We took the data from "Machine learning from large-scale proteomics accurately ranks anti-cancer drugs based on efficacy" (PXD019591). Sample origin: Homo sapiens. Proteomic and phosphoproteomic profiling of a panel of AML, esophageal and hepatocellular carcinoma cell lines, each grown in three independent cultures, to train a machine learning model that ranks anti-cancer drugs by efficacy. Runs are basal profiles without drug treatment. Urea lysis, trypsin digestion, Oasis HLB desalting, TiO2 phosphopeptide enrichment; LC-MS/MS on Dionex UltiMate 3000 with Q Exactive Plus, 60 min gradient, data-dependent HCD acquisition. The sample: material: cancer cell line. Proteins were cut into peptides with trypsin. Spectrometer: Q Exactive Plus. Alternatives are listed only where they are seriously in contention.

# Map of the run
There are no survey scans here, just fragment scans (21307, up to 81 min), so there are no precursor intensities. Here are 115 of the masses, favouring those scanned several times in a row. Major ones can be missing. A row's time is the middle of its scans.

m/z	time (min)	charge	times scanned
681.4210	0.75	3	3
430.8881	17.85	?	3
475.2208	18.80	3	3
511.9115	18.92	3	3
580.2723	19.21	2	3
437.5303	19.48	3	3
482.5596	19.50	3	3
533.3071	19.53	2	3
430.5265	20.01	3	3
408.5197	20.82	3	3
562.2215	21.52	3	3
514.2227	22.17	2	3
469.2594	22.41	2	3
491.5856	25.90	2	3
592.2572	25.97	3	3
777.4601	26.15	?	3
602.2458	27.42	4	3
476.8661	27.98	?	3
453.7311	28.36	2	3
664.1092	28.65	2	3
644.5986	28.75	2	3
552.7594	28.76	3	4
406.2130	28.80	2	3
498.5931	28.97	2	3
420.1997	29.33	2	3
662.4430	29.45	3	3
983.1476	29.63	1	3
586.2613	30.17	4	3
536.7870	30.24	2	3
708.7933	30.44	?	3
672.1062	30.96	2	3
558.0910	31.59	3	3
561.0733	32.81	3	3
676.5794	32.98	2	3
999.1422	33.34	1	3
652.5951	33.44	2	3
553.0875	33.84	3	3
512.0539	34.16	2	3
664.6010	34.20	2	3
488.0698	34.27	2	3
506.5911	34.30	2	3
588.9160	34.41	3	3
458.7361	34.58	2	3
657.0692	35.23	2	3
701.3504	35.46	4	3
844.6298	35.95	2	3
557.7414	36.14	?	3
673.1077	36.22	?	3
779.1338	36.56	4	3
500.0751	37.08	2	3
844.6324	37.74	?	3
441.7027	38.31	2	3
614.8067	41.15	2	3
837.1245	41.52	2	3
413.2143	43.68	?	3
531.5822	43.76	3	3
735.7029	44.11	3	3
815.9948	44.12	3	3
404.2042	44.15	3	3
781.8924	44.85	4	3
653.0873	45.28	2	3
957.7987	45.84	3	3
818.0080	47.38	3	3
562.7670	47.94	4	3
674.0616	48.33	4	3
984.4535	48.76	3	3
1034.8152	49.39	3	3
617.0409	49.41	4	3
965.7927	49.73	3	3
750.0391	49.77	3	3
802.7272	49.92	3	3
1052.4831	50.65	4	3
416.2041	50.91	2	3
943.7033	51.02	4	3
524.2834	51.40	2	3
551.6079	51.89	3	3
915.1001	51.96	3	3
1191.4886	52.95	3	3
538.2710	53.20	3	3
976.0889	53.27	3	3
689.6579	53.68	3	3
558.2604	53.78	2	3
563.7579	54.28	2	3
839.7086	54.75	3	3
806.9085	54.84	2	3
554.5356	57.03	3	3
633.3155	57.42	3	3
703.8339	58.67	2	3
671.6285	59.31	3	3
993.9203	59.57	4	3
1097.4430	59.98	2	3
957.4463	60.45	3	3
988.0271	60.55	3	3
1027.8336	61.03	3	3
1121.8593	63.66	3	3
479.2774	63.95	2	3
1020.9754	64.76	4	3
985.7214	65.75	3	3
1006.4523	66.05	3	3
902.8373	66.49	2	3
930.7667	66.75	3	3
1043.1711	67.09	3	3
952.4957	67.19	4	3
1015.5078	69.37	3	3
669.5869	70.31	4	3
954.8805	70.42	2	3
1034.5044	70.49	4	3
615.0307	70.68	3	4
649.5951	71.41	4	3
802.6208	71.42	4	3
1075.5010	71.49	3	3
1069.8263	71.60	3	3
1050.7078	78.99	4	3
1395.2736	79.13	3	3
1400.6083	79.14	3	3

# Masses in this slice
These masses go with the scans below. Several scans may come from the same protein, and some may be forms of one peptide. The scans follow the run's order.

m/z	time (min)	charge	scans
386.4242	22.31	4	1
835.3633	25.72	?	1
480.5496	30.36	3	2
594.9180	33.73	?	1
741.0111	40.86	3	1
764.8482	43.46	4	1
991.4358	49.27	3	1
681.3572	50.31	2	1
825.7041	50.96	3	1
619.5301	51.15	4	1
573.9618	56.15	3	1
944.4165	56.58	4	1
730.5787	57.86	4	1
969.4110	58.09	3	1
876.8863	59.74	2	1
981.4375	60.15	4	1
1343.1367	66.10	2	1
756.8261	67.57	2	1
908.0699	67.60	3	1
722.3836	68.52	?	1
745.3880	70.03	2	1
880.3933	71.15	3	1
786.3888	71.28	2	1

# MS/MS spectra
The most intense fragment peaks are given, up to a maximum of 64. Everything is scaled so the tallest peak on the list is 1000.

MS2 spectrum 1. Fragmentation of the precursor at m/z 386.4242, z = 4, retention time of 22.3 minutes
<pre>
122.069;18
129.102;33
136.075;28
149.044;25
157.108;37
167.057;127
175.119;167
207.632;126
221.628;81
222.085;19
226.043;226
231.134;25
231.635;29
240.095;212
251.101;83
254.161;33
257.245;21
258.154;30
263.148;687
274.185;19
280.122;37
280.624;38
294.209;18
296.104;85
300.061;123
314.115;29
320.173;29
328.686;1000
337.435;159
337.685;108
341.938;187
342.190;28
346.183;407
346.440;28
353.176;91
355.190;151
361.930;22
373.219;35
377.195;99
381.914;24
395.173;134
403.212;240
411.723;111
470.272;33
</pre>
Potential peptides:
1. RRET(+79.97)PS(+79.97)PRPMR (confident)
From: Serine/arginine repetitive matrix protein 2 (SRRM2, Q9UQ35)
Marked peaks: 328.686 -> y5(2+); 263.148 -> b4-98(2+); 403.212 -> y3; 175.119 -> y1; 395.173 -> b6-98(2+); 411.723 -> y7-98(2+); 221.628 -> b3(2+); 157.108 -> b2(2+); 254.161 -> internal PR; 320.173 -> y5-17(2+); 361.930 -> parent-98(4+)

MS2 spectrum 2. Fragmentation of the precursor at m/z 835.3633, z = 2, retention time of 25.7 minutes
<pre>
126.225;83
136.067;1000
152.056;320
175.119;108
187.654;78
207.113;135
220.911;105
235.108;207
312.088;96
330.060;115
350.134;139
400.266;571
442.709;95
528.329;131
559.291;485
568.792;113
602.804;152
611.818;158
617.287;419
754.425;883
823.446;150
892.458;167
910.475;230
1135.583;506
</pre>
Potential peptides:
1. YADSPGASS(+79.97)PEQPKR (confident)
From: ETS-related transcription factor Elf-1 (ELF1, P32519)
Marked peaks: 754.425 -> y6; 400.266 -> y3; 1135.583 -> y11-98; 617.287 -> y11(2+); 910.475 -> y8-98; 235.108 -> b2; 611.818 -> y12-98(2+); 823.446 -> y7-98; 350.134 -> b3; 207.113 -> a2; 528.329 -> y4; 175.119 -> y1

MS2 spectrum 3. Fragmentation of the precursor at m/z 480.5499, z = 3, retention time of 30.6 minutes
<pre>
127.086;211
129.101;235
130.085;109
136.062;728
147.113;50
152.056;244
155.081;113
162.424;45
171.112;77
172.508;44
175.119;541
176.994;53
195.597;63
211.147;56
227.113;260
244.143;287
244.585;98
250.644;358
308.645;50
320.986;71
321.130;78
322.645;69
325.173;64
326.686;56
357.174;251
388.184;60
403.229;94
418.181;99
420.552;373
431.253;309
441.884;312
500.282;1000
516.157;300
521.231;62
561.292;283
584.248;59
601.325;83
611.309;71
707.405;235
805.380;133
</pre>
Potential peptides:
1. SRPSM(+15.99)S(+79.97)PTPLDR (probable)
2. SRPS(+79.97)M(+15.99)SPTPLDR (unlikely)
These differ only in where the modification sits.
From: Serine/arginine repetitive matrix protein 2 (SRRM2, Q9UQ35)
Marked peaks (top candidate): 500.282 -> y4; 175.119 -> y1; 250.644 -> y4(2+); 244.143 -> b2; 227.113 -> b2-17; 403.229 -> y3; 601.325 -> y5; 322.645 -> b6-98(2+)

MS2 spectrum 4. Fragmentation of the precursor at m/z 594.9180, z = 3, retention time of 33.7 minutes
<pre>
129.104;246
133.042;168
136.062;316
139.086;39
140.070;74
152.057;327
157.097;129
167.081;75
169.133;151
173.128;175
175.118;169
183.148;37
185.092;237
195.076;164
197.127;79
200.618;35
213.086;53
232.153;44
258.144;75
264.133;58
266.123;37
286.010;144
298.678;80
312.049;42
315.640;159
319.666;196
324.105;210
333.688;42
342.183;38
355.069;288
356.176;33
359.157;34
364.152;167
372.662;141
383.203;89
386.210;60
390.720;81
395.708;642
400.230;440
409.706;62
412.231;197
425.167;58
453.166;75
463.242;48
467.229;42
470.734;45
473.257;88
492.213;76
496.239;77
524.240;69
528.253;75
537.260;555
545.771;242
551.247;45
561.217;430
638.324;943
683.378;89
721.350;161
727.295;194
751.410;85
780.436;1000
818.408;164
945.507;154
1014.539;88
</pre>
Potential peptides:
1. RS(+79.97)PAS(+79.97)PSC(+57.02)PSPVPQR (probable)
From: TANK-binding kinase 1-binding protein 1 (TBKBP1, A7MCY6)
Marked peaks: 780.436 -> y7; 400.230 -> y3; 561.217 -> b5-98; 324.105 -> b2; 175.118 -> y1; 133.042 -> imm. C(cam); 683.378 -> y6; 383.203 -> y3-17; 390.720 -> y7(2+); 298.678 -> y5(2+); 453.166 -> b8-98(2+); 470.734 -> y8(2+); 200.618 -> y3(2+)

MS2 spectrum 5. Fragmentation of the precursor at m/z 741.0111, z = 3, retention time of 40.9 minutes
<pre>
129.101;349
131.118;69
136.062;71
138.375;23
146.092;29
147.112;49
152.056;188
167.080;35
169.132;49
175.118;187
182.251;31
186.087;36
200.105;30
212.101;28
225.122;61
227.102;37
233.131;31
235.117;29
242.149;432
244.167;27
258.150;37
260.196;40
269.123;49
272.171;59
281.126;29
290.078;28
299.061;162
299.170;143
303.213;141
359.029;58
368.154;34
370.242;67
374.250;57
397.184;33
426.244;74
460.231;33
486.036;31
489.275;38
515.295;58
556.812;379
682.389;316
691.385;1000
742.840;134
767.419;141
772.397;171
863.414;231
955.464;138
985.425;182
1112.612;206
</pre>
Potential peptides:
1. LQGVGALGQAASDNS(+79.97)GPEDAKR (likely)
2. LQGVGALGQAAS(+79.97)DNSGPEDAKR (unlikely)
These differ only in where the modification sits.
From: BOS complex subunit NOMO2 (NOMO2, Q5JPE7) (or a close relative)
Marked peaks (top candidate): 242.149 -> b2; 863.414 -> y18-98(2+); 175.118 -> y1; 772.397 -> y7; 299.170 -> b3; 303.213 -> y2; 955.464 -> y9-98; 742.840 -> y15-98(2+); 225.122 -> b2-17; 374.250 -> y3; 489.275 -> y4

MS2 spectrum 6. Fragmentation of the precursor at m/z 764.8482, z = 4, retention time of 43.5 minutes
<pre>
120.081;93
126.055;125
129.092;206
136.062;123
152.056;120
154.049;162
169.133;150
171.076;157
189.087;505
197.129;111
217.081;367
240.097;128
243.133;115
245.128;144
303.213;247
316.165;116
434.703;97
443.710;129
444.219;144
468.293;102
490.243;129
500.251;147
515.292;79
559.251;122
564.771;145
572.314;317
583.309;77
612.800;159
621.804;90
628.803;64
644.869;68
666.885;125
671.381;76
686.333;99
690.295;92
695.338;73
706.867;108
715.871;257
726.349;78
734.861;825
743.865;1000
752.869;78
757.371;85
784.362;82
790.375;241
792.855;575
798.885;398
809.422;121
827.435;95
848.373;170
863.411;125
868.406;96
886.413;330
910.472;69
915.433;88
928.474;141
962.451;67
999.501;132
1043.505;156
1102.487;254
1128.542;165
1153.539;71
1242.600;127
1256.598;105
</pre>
Potential peptides:
1. SEPVKEESSELEQPFAQDTS(+79.97)SVGPDRK (possible)
2. SEPVKEESSELEQPFAQDTSS(+79.97)VGPDRK (possible)
3. SEPVKEESSELEQPFAQDT(+79.97)SSVGPDRK (unlikely)
These differ only in where the modification sits.
From: Scaffold attachment factor B1 (SAFB, Q15424) (or a close relative)
Marked peaks (top candidate): 743.865 -> y14-98(2+); 792.855 -> y14(2+); 189.087 -> a2; 217.081 -> b2; 886.413 -> b8; 572.314 -> y5; 1102.487 -> b10; 303.213 -> y2; 848.373 -> y15-17(2+); 1043.505 -> y10-98; 169.133 -> internal PV-28; 245.128 -> internal PF; 928.474 -> y9-98; 443.710 -> b8(2+); 1242.600 -> y12-98; 559.251 -> internal PFAQD; 316.165 -> internal PFA; 243.133 -> internal EL; 197.129 -> internal PV; 434.703 -> b8-18(2+); 868.406 -> b8-18; 827.435 -> y8-98; 120.081 -> imm. F; 621.804 -> y12-98(2+); 515.292 -> y4; 583.309 -> internal PVKEE; 671.381 -> y6; 695.338 -> y13-98(2+)

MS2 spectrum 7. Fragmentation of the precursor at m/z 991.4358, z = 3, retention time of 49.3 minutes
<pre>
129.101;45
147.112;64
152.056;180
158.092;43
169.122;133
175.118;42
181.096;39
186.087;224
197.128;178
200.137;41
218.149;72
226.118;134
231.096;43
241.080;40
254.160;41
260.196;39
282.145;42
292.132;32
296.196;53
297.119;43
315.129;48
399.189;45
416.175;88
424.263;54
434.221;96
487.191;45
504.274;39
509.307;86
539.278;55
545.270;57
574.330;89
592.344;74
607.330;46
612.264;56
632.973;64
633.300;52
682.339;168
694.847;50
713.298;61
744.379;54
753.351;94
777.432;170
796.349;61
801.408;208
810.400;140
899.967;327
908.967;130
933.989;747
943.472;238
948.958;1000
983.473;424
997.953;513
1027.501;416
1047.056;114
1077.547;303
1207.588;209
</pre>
Potential peptides:
1. NAETPAETPTTAEAC(+57.02)S(+79.97)PSPAVQTFSEAK (possible)
2. NAETPAETPTTAEAC(+57.02)SPS(+79.97)PAVQTFSEAK (unlikely)
3. NAETPAET(+79.97)PTTAEAC(+57.02)SPSPAVQTFSEAK (unlikely)
These differ only in where the modification sits.
From: Zinc finger and BTB domain-containing protein 40 (ZBTB40, Q9NUA8)
Marked peaks (top candidate): 1077.547 -> y10; 186.087 -> b2; 682.339 -> y6; 810.400 -> y7; 434.221 -> y4; 416.175 -> b4; 218.149 -> y2; 147.112 -> y1; 796.349 -> b8-18; 713.298 -> b7; 539.278 -> y10(2+); 315.129 -> b3; 129.101 -> y1-18; 297.119 -> b3-18; 158.092 -> a2; 282.145 -> y5-18(2+); 200.137 -> y2-18

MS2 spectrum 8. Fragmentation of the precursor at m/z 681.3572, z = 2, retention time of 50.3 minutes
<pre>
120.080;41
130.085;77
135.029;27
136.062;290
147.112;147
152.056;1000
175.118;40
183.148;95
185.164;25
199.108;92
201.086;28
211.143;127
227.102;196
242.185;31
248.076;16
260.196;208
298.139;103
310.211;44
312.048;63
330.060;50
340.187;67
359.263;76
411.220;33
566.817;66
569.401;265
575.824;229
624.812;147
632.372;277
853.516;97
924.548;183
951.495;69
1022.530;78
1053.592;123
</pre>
Potential peptides:
1. LPEASQS(+79.97)PLVLK (likely)
2. LPEAS(+79.97)QSPLVLK (unlikely)
These differ only in where the modification sits.
From: Metastasis-associated protein MTA1 (MTA1, Q13330)
Marked peaks (top candidate): 632.372 -> parent-98(2+); 569.401 -> y5; 575.824 -> y11-98(2+); 260.196 -> y2; 227.102 -> internal PE; 924.548 -> y9-98; 624.812 -> y11(2+); 147.112 -> y1; 211.143 -> b2; 1053.592 -> y10-98; 298.139 -> internal PEA; 853.516 -> y8-98; 183.148 -> a2; 199.108 -> internal PE-28; 1022.530 -> y9; 130.085 -> y1-17; 359.263 -> y3; 951.495 -> y8; 340.187 -> b3; 310.211 -> internal PLV; 411.220 -> b4; 242.185 -> y2-18; 201.086 -> internal EA

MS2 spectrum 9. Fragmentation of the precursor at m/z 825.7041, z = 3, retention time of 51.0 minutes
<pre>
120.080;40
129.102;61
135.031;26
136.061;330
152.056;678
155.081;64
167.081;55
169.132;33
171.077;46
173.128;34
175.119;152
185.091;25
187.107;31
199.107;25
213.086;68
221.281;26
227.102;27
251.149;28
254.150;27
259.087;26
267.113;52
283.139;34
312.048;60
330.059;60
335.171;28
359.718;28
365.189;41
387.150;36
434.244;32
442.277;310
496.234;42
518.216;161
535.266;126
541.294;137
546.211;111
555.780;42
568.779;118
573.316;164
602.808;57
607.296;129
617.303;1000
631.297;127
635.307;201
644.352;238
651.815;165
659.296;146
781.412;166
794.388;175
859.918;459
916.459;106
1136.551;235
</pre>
Potential peptides:
1. YMNHIMVSVS(+79.97)PPEEHAMPIGR (probable)
From: Transcription factor ETV6 (ETV6, P41212)
Marked peaks: 617.303 -> y11(2+); 859.918 -> y16-98(2+); 442.277 -> y4; 644.352 -> y6; 1136.551 -> y10; 781.412 -> y7; 651.815 -> y12-98(2+); 573.316 -> y5; 518.216 -> a4; 175.119 -> y1; 659.296 -> b5; 631.297 -> a5; 568.779 -> y10(2+); 546.211 -> b4; 916.459 -> y17-98(2+); 267.113 -> a2; 496.234 -> internal MNHI; 187.107 -> internal VS; 251.149 -> internal HI; 227.102 -> internal PE; 199.107 -> internal PE-28

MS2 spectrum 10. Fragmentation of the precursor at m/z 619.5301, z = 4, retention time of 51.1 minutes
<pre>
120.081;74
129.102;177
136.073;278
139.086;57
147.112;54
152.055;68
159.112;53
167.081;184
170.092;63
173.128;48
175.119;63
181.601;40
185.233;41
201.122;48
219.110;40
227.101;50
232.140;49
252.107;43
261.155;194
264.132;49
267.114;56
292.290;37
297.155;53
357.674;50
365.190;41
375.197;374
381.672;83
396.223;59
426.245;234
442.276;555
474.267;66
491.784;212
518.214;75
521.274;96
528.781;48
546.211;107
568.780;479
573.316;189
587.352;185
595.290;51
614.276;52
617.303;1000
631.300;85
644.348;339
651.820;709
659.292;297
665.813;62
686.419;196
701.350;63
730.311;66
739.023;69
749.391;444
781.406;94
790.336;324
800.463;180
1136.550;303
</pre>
Same neutral mass as scan 9, at another charge and at about the same time. Shared peaks include that scan's y1, y4, y5, y6, y7, y10, y10(2+) and y11(2+).
Potential peptides:
1. YMNHIMVSVS(+79.97)PPEEHAMPIGR (confident)
From: Transcription factor ETV6 (ETV6, P41212)
Marked peaks: 617.303 -> y11(2+); 651.820 -> y12-98(2+); 442.276 -> y4; 568.780 -> y10(2+); 644.348 -> y6; 790.336 -> b6; 1136.550 -> y10; 659.292 -> b5; 136.073 -> imm. Y; 573.316 -> y5; 546.211 -> b4; 781.406 -> y7; 631.300 -> a5; 518.214 -> a4; 701.350 -> y13-98(2+); 175.119 -> y1; 267.114 -> a2; 227.101 -> internal PE; 232.140 -> y2; 252.107 -> internal NH; 365.190 -> internal NHI

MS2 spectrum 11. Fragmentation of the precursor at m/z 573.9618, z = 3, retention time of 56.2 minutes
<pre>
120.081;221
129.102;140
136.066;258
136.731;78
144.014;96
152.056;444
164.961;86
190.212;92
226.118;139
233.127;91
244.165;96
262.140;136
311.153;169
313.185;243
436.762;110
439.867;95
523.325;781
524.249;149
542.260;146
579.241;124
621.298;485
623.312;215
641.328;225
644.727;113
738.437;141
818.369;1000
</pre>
Potential peptides:
1. SPQQTVPYVVPLS(+79.97)PK (probable)
From: Sex comb on midleg-like protein 2 (SCML2, Q9UQR0)
Marked peaks: 523.325 -> y5-98; 621.298 -> y5; 313.185 -> y3-98; 641.328 -> b6; 623.312 -> b6-18; 311.153 -> y5(2+); 524.249 -> y4; 542.260 -> b5; 129.102 -> y1-18; 226.118 -> internal PQ; 244.165 -> y2

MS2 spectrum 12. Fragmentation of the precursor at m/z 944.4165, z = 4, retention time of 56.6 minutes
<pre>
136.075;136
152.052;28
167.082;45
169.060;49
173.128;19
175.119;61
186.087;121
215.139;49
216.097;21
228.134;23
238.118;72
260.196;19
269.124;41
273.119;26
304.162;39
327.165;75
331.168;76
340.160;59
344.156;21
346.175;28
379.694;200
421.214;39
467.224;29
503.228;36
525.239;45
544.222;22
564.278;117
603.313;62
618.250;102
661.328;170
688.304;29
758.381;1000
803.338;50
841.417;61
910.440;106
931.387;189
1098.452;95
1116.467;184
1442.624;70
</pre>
Potential peptides:
1. GQPGNAYDGAGQPSAAYLSMSQGAVANANST(+79.97)PPPYER (probable)
From: RNA-binding protein 14 (RBM14, Q96PK6)
Marked peaks: 758.381 -> y6; 379.694 -> y6(2+); 931.387 -> b10; 1116.467 -> b12; 661.328 -> y5; 136.075 -> imm. Y; 186.087 -> b2; 564.278 -> y4; 618.250 -> internal PGNAYD; 1098.452 -> b12-18; 331.168 -> y5(2+); 327.165 -> internal PSAA; 1442.624 -> b16; 603.313 -> internal PSAAYL; 175.119 -> y1; 841.417 -> y7-98; 340.160 -> b4; 169.060 -> b2-17; 525.239 -> b6; 269.124 -> internal PGN; 421.214 -> y7-98(2+); 304.162 -> y2; 467.224 -> y3; 688.304 -> b7; 273.119 -> internal SQG; 228.134 -> internal GAV; 216.097 -> internal SQ; 344.156 -> internal SQGA

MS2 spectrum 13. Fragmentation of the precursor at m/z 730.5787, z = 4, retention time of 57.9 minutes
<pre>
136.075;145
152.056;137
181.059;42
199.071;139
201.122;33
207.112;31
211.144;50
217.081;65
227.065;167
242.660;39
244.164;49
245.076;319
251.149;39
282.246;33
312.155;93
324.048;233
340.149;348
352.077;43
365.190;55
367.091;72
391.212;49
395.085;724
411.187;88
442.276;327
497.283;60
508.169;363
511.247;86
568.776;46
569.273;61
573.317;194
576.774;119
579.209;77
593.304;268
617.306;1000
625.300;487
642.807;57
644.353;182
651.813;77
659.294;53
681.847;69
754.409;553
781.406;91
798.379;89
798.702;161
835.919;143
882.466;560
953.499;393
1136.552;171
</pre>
Against scan 10, this peptide measures about 444.19 Da heavier. Shared peaks include scan 10's y4, y5, y6, y7, y10, y10(2+) and y11(2+).
Potential peptides:
1. EDLAYM(+15.99)NHIMVSVS(+79.97)PPEEHAMPIGR (likely)
2. EDLAY(+79.97)MNHIM(+15.99)VSVSPPEEHAMPIGR (unlikely)
3. EDLAYM(+15.99)NHIMVS(+79.97)VSPPEEHAMPIGR (unlikely)
4. EDLAY(+79.97)M(+15.99)NHIMVSVSPPEEHAMPIGR (unlikely)
These differ only in where the modification sits.
From: Transcription factor ETV6 (ETV6, P41212)
Marked peaks (top candidate): 617.306 -> y11(2+); 340.149 -> b3-18; 442.276 -> y4; 245.076 -> b2; 573.317 -> y5; 644.353 -> y6; 1136.552 -> y10; 227.065 -> b2-18; 136.075 -> imm. Y; 781.406 -> y7; 411.187 -> b4-18; 511.247 -> y9-18(2+); 651.813 -> y12-98(2+); 217.081 -> a2; 569.273 -> y10(2+)+i; 365.190 -> internal NHI; 391.212 -> y7(2+); 568.776 -> y10(2+)

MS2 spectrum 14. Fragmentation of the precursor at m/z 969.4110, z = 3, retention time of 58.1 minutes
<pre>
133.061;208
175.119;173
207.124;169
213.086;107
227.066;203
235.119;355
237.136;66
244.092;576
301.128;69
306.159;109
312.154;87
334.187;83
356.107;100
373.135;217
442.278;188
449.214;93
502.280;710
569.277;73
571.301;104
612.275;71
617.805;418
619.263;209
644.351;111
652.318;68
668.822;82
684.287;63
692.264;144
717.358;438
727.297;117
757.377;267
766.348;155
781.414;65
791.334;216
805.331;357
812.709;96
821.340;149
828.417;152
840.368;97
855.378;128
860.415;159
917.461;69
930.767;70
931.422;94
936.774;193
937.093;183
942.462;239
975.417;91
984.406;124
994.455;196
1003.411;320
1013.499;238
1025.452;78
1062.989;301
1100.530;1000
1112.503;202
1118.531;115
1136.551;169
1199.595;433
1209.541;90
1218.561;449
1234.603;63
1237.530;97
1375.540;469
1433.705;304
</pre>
Potential peptides:
1. DQEPDVHYDFEPHVSANAWS(+79.97)PVMR (confident)
From: Rho GTPase-activating protein 45 (ARHGAP45, Q92619)
Marked peaks: 1100.530 -> y10-98; 502.280 -> y4; 244.092 -> b2; 1375.540 -> b11; 1218.561 -> y21-98(2+); 717.358 -> y13-98(2+); 1199.595 -> y11-98; 805.331 -> b13(2+); 235.119 -> internal PH; 1433.705 -> y13-98; 1062.989 -> y18-98(2+); 757.377 -> y6-98; 942.462 -> y8-98; 1013.499 -> y9-98; 373.135 -> b3; 227.066 -> b2-17; 994.455 -> y17-98(2+); 175.119 -> y1; 207.124 -> internal PH-28; 766.348 -> y13(2+); 828.417 -> y7-98; 821.340 -> b7; 984.406 -> b8; 306.159 -> y2; 213.086 -> internal PD; 571.301 -> y5-98; 356.107 -> b3-17; 449.214 -> internal PDVH; 312.154 -> internal PDV; 334.187 -> internal PHV; 612.275 -> internal PDVHY; 301.128 -> internal HY; 237.136 -> internal VH; 684.287 -> b6

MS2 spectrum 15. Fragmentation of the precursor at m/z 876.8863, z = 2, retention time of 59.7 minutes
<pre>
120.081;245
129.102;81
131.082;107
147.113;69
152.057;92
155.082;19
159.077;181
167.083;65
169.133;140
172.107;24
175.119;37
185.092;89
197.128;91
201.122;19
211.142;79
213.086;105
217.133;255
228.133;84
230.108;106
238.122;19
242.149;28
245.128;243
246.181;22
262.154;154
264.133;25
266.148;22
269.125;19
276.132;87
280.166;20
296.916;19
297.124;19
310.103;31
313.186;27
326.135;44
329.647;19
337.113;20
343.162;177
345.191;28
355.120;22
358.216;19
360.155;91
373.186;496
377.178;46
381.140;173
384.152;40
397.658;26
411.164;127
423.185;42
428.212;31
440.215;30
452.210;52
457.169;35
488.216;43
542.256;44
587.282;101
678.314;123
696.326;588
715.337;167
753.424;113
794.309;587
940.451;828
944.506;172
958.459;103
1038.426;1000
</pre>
Potential peptides:
1. LNDPFQPFPGNDS(+79.97)PK (confident)
From: Epidermal growth factor receptor substrate 15 (EPS15, P42566)
Marked peaks: 1038.426 -> y9; 940.451 -> y9-98; 696.326 -> y7-98; 794.309 -> y7; 373.186 -> internal PFQ; 217.133 -> internal PF-28; 120.081 -> imm. F; 245.128 -> internal PF; 343.162 -> b3; 715.337 -> b6; 411.164 -> y3; 213.086 -> internal DP; 587.282 -> b5; 360.155 -> internal DPF; 185.092 -> internal DP-28; 276.132 -> internal FQ; 228.133 -> b2; 129.102 -> y1-18; 147.113 -> y1; 326.135 -> b3-17; 542.256 -> y5-98; 488.216 -> internal DPFQ; 423.185 -> b4-17; 384.152 -> internal PGND; 428.212 -> y4-98; 440.215 -> b4; 313.186 -> y3-98; 397.658 -> y7(2+); 269.125 -> internal PGN; 155.082 -> internal PG

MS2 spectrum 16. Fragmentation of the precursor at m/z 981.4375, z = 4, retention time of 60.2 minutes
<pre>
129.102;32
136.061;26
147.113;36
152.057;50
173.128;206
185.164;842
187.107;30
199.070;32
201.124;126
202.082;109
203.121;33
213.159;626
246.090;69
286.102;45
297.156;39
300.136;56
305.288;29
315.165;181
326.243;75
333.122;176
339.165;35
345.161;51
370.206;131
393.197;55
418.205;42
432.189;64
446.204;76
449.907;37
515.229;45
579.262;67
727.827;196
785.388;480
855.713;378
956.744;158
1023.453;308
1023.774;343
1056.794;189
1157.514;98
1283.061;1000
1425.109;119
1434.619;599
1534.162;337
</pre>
Potential peptides:
1. VILSNMVSISSEPFGHLVDDDDIS(+79.97)DQEDHRSEEK (probable)
From: EARP and GARP complex-interacting protein 1 (EIPR1, Q53HC9)
Marked peaks: 1283.061 -> y22-98(2+); 185.164 -> a2; 213.159 -> b2; 1434.619 -> y25-98(2+); 785.388 -> y6; 173.128 -> internal LS-28; 727.827 -> y12-98(2+); 315.165 -> internal LSN; 333.122 -> internal SNM; 201.124 -> internal LS; 202.082 -> internal SN; 1157.514 -> y9; 446.204 -> internal LSNM; 326.243 -> b3; 246.090 -> internal NM; 579.262 -> y9(2+); 432.189 -> internal SNMV; 393.197 -> y6(2+); 345.161 -> internal NMV; 515.229 -> y8(2+); 297.156 -> internal LSN-18; 147.113 -> y1; 129.102 -> y1-18; 187.107 -> internal VS

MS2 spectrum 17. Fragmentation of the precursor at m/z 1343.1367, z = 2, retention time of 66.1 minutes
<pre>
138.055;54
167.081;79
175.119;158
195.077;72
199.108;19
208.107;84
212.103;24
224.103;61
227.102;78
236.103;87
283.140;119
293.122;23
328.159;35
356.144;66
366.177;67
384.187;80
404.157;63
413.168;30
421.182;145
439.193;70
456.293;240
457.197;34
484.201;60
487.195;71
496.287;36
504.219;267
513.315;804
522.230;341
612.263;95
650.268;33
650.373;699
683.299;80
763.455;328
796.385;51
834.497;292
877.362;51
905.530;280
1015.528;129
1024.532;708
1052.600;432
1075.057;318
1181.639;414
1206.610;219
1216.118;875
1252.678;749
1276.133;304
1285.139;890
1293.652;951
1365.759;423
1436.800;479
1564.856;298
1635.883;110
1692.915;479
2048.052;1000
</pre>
Potential peptides:
1. SS(+79.97)PGQTPEEGAQALAEFAALHGPALR (probable)
2. S(+79.97)SPGQTPEEGAQALAEFAALHGPALR (unlikely)
These differ only in where the modification sits.
From: Tubulin--tyrosine ligase-like protein 12 (TTLL12, Q14166)
Marked peaks (top candidate): 2048.052 -> y20; 1216.118 -> y24(2+); 513.315 -> y5; 1252.678 -> y12; 1024.532 -> y20(2+); 650.373 -> y6; 1436.800 -> y14; 1692.915 -> y17; 1052.600 -> y10; 1365.759 -> y13; 1181.639 -> y11; 763.455 -> y7; 1075.057 -> y21(2+); 1564.856 -> y15; 834.497 -> y8; 905.530 -> y9; 456.293 -> y4; 175.119 -> y1; 1015.528 -> y20-18(2+); 283.140 -> internal PGQ; 1635.883 -> y16; 612.263 -> internal PEEGAQ; 384.187 -> internal PGQT; 227.102 -> internal PE; 439.193 -> b5-98; 356.144 -> internal PEE; 484.201 -> internal PEEGA; 496.287 -> y5-17; 328.159 -> internal GAQA; 413.168 -> internal PEEG; 199.108 -> internal TP

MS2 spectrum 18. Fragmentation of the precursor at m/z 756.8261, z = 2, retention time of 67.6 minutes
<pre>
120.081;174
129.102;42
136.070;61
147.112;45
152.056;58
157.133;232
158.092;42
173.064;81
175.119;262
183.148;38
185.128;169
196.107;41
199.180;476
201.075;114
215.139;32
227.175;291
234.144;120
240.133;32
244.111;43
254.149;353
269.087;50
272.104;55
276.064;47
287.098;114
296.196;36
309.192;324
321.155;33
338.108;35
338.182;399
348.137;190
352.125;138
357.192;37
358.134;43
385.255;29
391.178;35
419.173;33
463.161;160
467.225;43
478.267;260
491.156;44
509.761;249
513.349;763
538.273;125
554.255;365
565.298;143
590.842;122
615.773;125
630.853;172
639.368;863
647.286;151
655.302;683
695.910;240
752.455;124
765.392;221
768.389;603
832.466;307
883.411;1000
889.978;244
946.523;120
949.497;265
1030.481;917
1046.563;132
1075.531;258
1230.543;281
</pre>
Potential peptides:
1. IAS(+79.97)MFDLTSEYR (confident)
From: Dedicator of cytokinesis protein 8 (DOCK8, Q8NF50)
Marked peaks: 883.411 -> y7; 1030.481 -> y8; 655.302 -> y5; 768.389 -> y6; 338.182 -> y2; 554.255 -> y4; 254.149 -> b3-98; 1230.543 -> y10-98; 175.119 -> y1; 157.133 -> a2; 120.081 -> imm. F; 185.128 -> b2; 647.286 -> b6-98; 352.125 -> b3; 615.773 -> y10-98(2+); 467.225 -> y3; 158.092 -> y1-17; 321.155 -> y2-17; 215.139 -> internal LT

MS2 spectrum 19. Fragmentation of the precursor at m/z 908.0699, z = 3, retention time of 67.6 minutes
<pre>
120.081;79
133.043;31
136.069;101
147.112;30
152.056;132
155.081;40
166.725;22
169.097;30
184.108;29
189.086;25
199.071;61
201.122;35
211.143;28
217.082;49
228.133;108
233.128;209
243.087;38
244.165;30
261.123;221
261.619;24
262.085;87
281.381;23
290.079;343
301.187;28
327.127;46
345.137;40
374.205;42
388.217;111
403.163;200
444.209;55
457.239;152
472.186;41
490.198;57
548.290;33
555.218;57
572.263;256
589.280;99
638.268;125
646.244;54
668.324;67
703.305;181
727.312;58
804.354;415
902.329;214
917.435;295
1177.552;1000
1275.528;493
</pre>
Potential peptides:
1. C(+57.02)ELSSSVQTDINLPYLTMDS(+79.97)SGPK (probable)
2. C(+57.02)ELSSSVQTDINLPYLTMDSS(+79.97)GPK (unlikely)
These differ only in where the modification sits.
From: Stress-70 protein, mitochondrial (HSPA9, P38646)
Marked peaks (top candidate): 1177.552 -> y11-98; 1275.528 -> y11; 804.354 -> y8-98; 290.079 -> b2; 917.435 -> y9-98; 572.263 -> y6-98; 261.123 -> internal PY; 902.329 -> y8; 233.128 -> internal PY-28; 403.163 -> b3; 703.305 -> y7-98; 457.239 -> y5-98; 638.268 -> y11(2+); 388.217 -> y4; 228.133 -> internal VQ; 589.280 -> y11-98(2+); 262.085 -> a2; 199.071 -> internal TD-18; 490.198 -> b4; 555.218 -> y5; 444.209 -> internal VQTD; 646.244 -> b6-18; 217.082 -> internal TD; 327.127 -> internal QTD-18; 374.205 -> internal LPY; 472.186 -> b4-18; 345.137 -> internal QTD; 155.081 -> internal GP; 201.122 -> internal LS; 133.043 -> a1; 244.165 -> y2; 147.112 -> y1; 301.187 -> y3; 211.143 -> internal LP; 189.086 -> internal TD-28

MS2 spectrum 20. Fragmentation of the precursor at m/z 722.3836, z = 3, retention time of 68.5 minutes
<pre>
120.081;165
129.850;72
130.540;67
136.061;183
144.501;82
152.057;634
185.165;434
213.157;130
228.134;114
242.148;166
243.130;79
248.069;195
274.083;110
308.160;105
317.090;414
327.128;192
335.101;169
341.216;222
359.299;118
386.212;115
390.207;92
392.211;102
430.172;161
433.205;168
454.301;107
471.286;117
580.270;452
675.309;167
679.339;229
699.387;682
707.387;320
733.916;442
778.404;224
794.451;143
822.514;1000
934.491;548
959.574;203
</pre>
Potential peptides:
1. VIQLM(+15.99)PS(+79.97)PIMHPLILNPR (probable)
From: Transcription factor ETV6 (ETV6, P41212)
Marked peaks: 822.514 -> y7; 733.916 -> y13-98(2+); 185.165 -> a2; 341.216 -> b3; 959.574 -> y8; 213.157 -> b2; 386.212 -> y3; 454.301 -> b4

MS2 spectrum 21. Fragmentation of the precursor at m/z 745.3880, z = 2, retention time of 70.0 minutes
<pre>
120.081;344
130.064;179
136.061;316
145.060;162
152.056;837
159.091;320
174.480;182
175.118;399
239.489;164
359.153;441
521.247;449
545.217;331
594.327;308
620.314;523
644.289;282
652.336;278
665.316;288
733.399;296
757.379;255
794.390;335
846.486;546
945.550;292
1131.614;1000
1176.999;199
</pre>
Potential peptides:
1. (+43.01)-SDIGEVILVGGMTR (probable)
From: Stress-70 protein, mitochondrial (HSPA9, P38646)
Marked peaks: 1131.614 -> y11; 846.486 -> y8; 620.314 -> y6; 521.247 -> y5; 359.153 -> b3; 175.118 -> y1; 545.217 -> b5; 733.399 -> y7; 945.550 -> y9; 644.289 -> b6; 757.379 -> b7

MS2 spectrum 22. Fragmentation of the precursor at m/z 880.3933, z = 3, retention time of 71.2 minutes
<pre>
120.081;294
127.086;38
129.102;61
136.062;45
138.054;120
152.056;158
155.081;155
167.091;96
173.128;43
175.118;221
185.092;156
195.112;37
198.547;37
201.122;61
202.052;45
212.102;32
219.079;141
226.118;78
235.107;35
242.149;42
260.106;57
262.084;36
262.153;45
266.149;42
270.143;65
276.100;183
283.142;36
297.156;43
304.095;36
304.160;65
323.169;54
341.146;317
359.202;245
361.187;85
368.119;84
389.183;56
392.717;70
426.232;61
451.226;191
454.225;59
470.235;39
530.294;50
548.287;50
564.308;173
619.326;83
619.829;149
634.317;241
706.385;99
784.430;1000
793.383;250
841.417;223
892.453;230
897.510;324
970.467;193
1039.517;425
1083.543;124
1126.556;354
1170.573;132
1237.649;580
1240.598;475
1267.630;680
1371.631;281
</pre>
Potential peptides:
1. QNS(+79.97)GNSISLDFEPSIEYQFVER (unlikely)
2. QNSGNS(+79.97)ISLDFEPSIEYQFVER (unlikely)
3. QNSGNSIS(+79.97)LDFEPSIEYQFVER (unlikely)
These differ only in where the modification sits.
From: TNF receptor-associated factor 5 (TRAF5, O00463)
Marked peaks (top candidate): 1267.630 -> y10; 120.081 -> imm. F; 634.317 -> y10(2+); 841.417 -> y6; 175.118 -> y1; 970.467 -> y7; 1170.573 -> y9; 1083.543 -> y8; 304.160 -> y2

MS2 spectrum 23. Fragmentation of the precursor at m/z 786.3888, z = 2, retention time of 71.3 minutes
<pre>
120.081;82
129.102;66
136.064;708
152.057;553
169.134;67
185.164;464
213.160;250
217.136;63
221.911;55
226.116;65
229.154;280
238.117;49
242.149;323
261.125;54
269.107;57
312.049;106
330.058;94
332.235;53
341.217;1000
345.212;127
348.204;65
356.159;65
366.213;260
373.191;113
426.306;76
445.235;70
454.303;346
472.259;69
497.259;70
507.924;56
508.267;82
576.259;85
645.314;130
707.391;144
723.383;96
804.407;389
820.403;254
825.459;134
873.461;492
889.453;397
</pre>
Compared with scan 20, the neutral mass is about 593.37 Da lighter. Recurring here: that scan's b2, b3 and b4. Shifted by that mass: that scan's y7 to 229.154 (y2 here), y8 to 366.213 (y3 here).
Potential peptides:
1. VIQLM(+15.99)PS(+79.97)PIMHPL (probable)
2. VIQLMPS(+79.97)PIM(+15.99)HPL (unlikely)
These differ only in where the modification sits.
From: Transcription factor ETV6 (ETV6, P41212)
Marked peaks (top candidate): 341.217 -> b3; 873.461 -> y8-98; 185.164 -> a2; 454.303 -> b4; 242.149 -> internal IQ; 229.154 -> y2; 366.213 -> y3; 213.160 -> b2; 707.391 -> y6; 426.306 -> a4; 497.259 -> y4; 348.204 -> y3-18; 269.107 -> internal MH; 261.125 -> internal LM(+15.99)

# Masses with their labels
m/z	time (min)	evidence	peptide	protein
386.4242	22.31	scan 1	RRET(+79.97)PS(+79.97)PRPMR	SRRM2
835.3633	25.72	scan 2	YADSPGASS(+79.97)PEQPKR	ELF1
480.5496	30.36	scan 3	SRPSM(+15.99)S(+79.97)PTPLDR (site uncertain)	SRRM2
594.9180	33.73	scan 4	RS(+79.97)PAS(+79.97)PSC(+57.02)PSPVPQR	TBKBP1
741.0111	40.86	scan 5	LQGVGALGQAASDNS(+79.97)GPEDAKR (site uncertain)	NOMO2 (or a close relative)
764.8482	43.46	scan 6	SEPVKEESSELEQPFAQDTS(+79.97)SVGPDRK (site uncertain)	SAFB (or a close relative)
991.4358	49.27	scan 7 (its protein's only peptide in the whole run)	NAETPAETPTTAEAC(+57.02)S(+79.97)PSPAVQTFSEAK (site uncertain)	ZBTB40 (rests on one peptide)
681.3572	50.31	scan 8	LPEASQS(+79.97)PLVLK (site uncertain)	MTA1
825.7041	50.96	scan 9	YMNHIMVSVS(+79.97)PPEEHAMPIGR	ETV6
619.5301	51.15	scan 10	YMNHIMVSVS(+79.97)PPEEHAMPIGR	ETV6
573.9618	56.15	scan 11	SPQQTVPYVVPLS(+79.97)PK	SCML2
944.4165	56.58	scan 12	GQPGNAYDGAGQPSAAYLSMSQGAVANANST(+79.97)PPPYER	RBM14
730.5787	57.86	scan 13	EDLAYM(+15.99)NHIMVSVS(+79.97)PPEEHAMPIGR (site uncertain)	ETV6
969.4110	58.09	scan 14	DQEPDVHYDFEPHVSANAWS(+79.97)PVMR	ARHGAP45
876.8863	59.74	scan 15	LNDPFQPFPGNDS(+79.97)PK	EPS15
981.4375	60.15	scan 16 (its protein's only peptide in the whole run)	VILSNMVSISSEPFGHLVDDDDIS(+79.97)DQEDHRSEEK	EIPR1 (rests on one peptide)
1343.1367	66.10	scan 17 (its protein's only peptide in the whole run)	SS(+79.97)PGQTPEEGAQALAEFAALHGPALR (site uncertain)	TTLL12 (rests on one peptide)
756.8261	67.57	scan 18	IAS(+79.97)MFDLTSEYR	DOCK8
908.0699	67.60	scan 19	C(+57.02)ELSSSVQTDINLPYLTMDS(+79.97)SGPK (site uncertain)	HSPA9
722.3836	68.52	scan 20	VIQLM(+15.99)PS(+79.97)PIMHPLILNPR	ETV6
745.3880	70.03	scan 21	(+43.01)-SDIGEVILVGGMTR	HSPA9
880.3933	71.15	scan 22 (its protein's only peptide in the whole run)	QNS(+79.97)GNSISLDFEPSIEYQFVER (site uncertain)	TRAF5 (rests on one peptide)
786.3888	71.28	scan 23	VIQLM(+15.99)PS(+79.97)PIMHPL (site uncertain)	ETV6

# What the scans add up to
- Scans 1 and 3: 2 peptides of Serine/arginine repetitive matrix protein 2 (SRRM2, Q9UQ35). These scans cover residues 2118-2129 and 2735-2745 of its 2752 residues.
- Scans 9, 10, 13, 20 and 23: 4 peptides of Transcription factor ETV6 (ETV6, P41212). These scans cover residues 265-282 and 310-334 of its 452 residues.
- Scans 19 and 21: 2 peptides of Stress-70 protein, mitochondrial (HSPA9, P38646). These scans cover residues 317-340 and 378-391 of its 679 residues.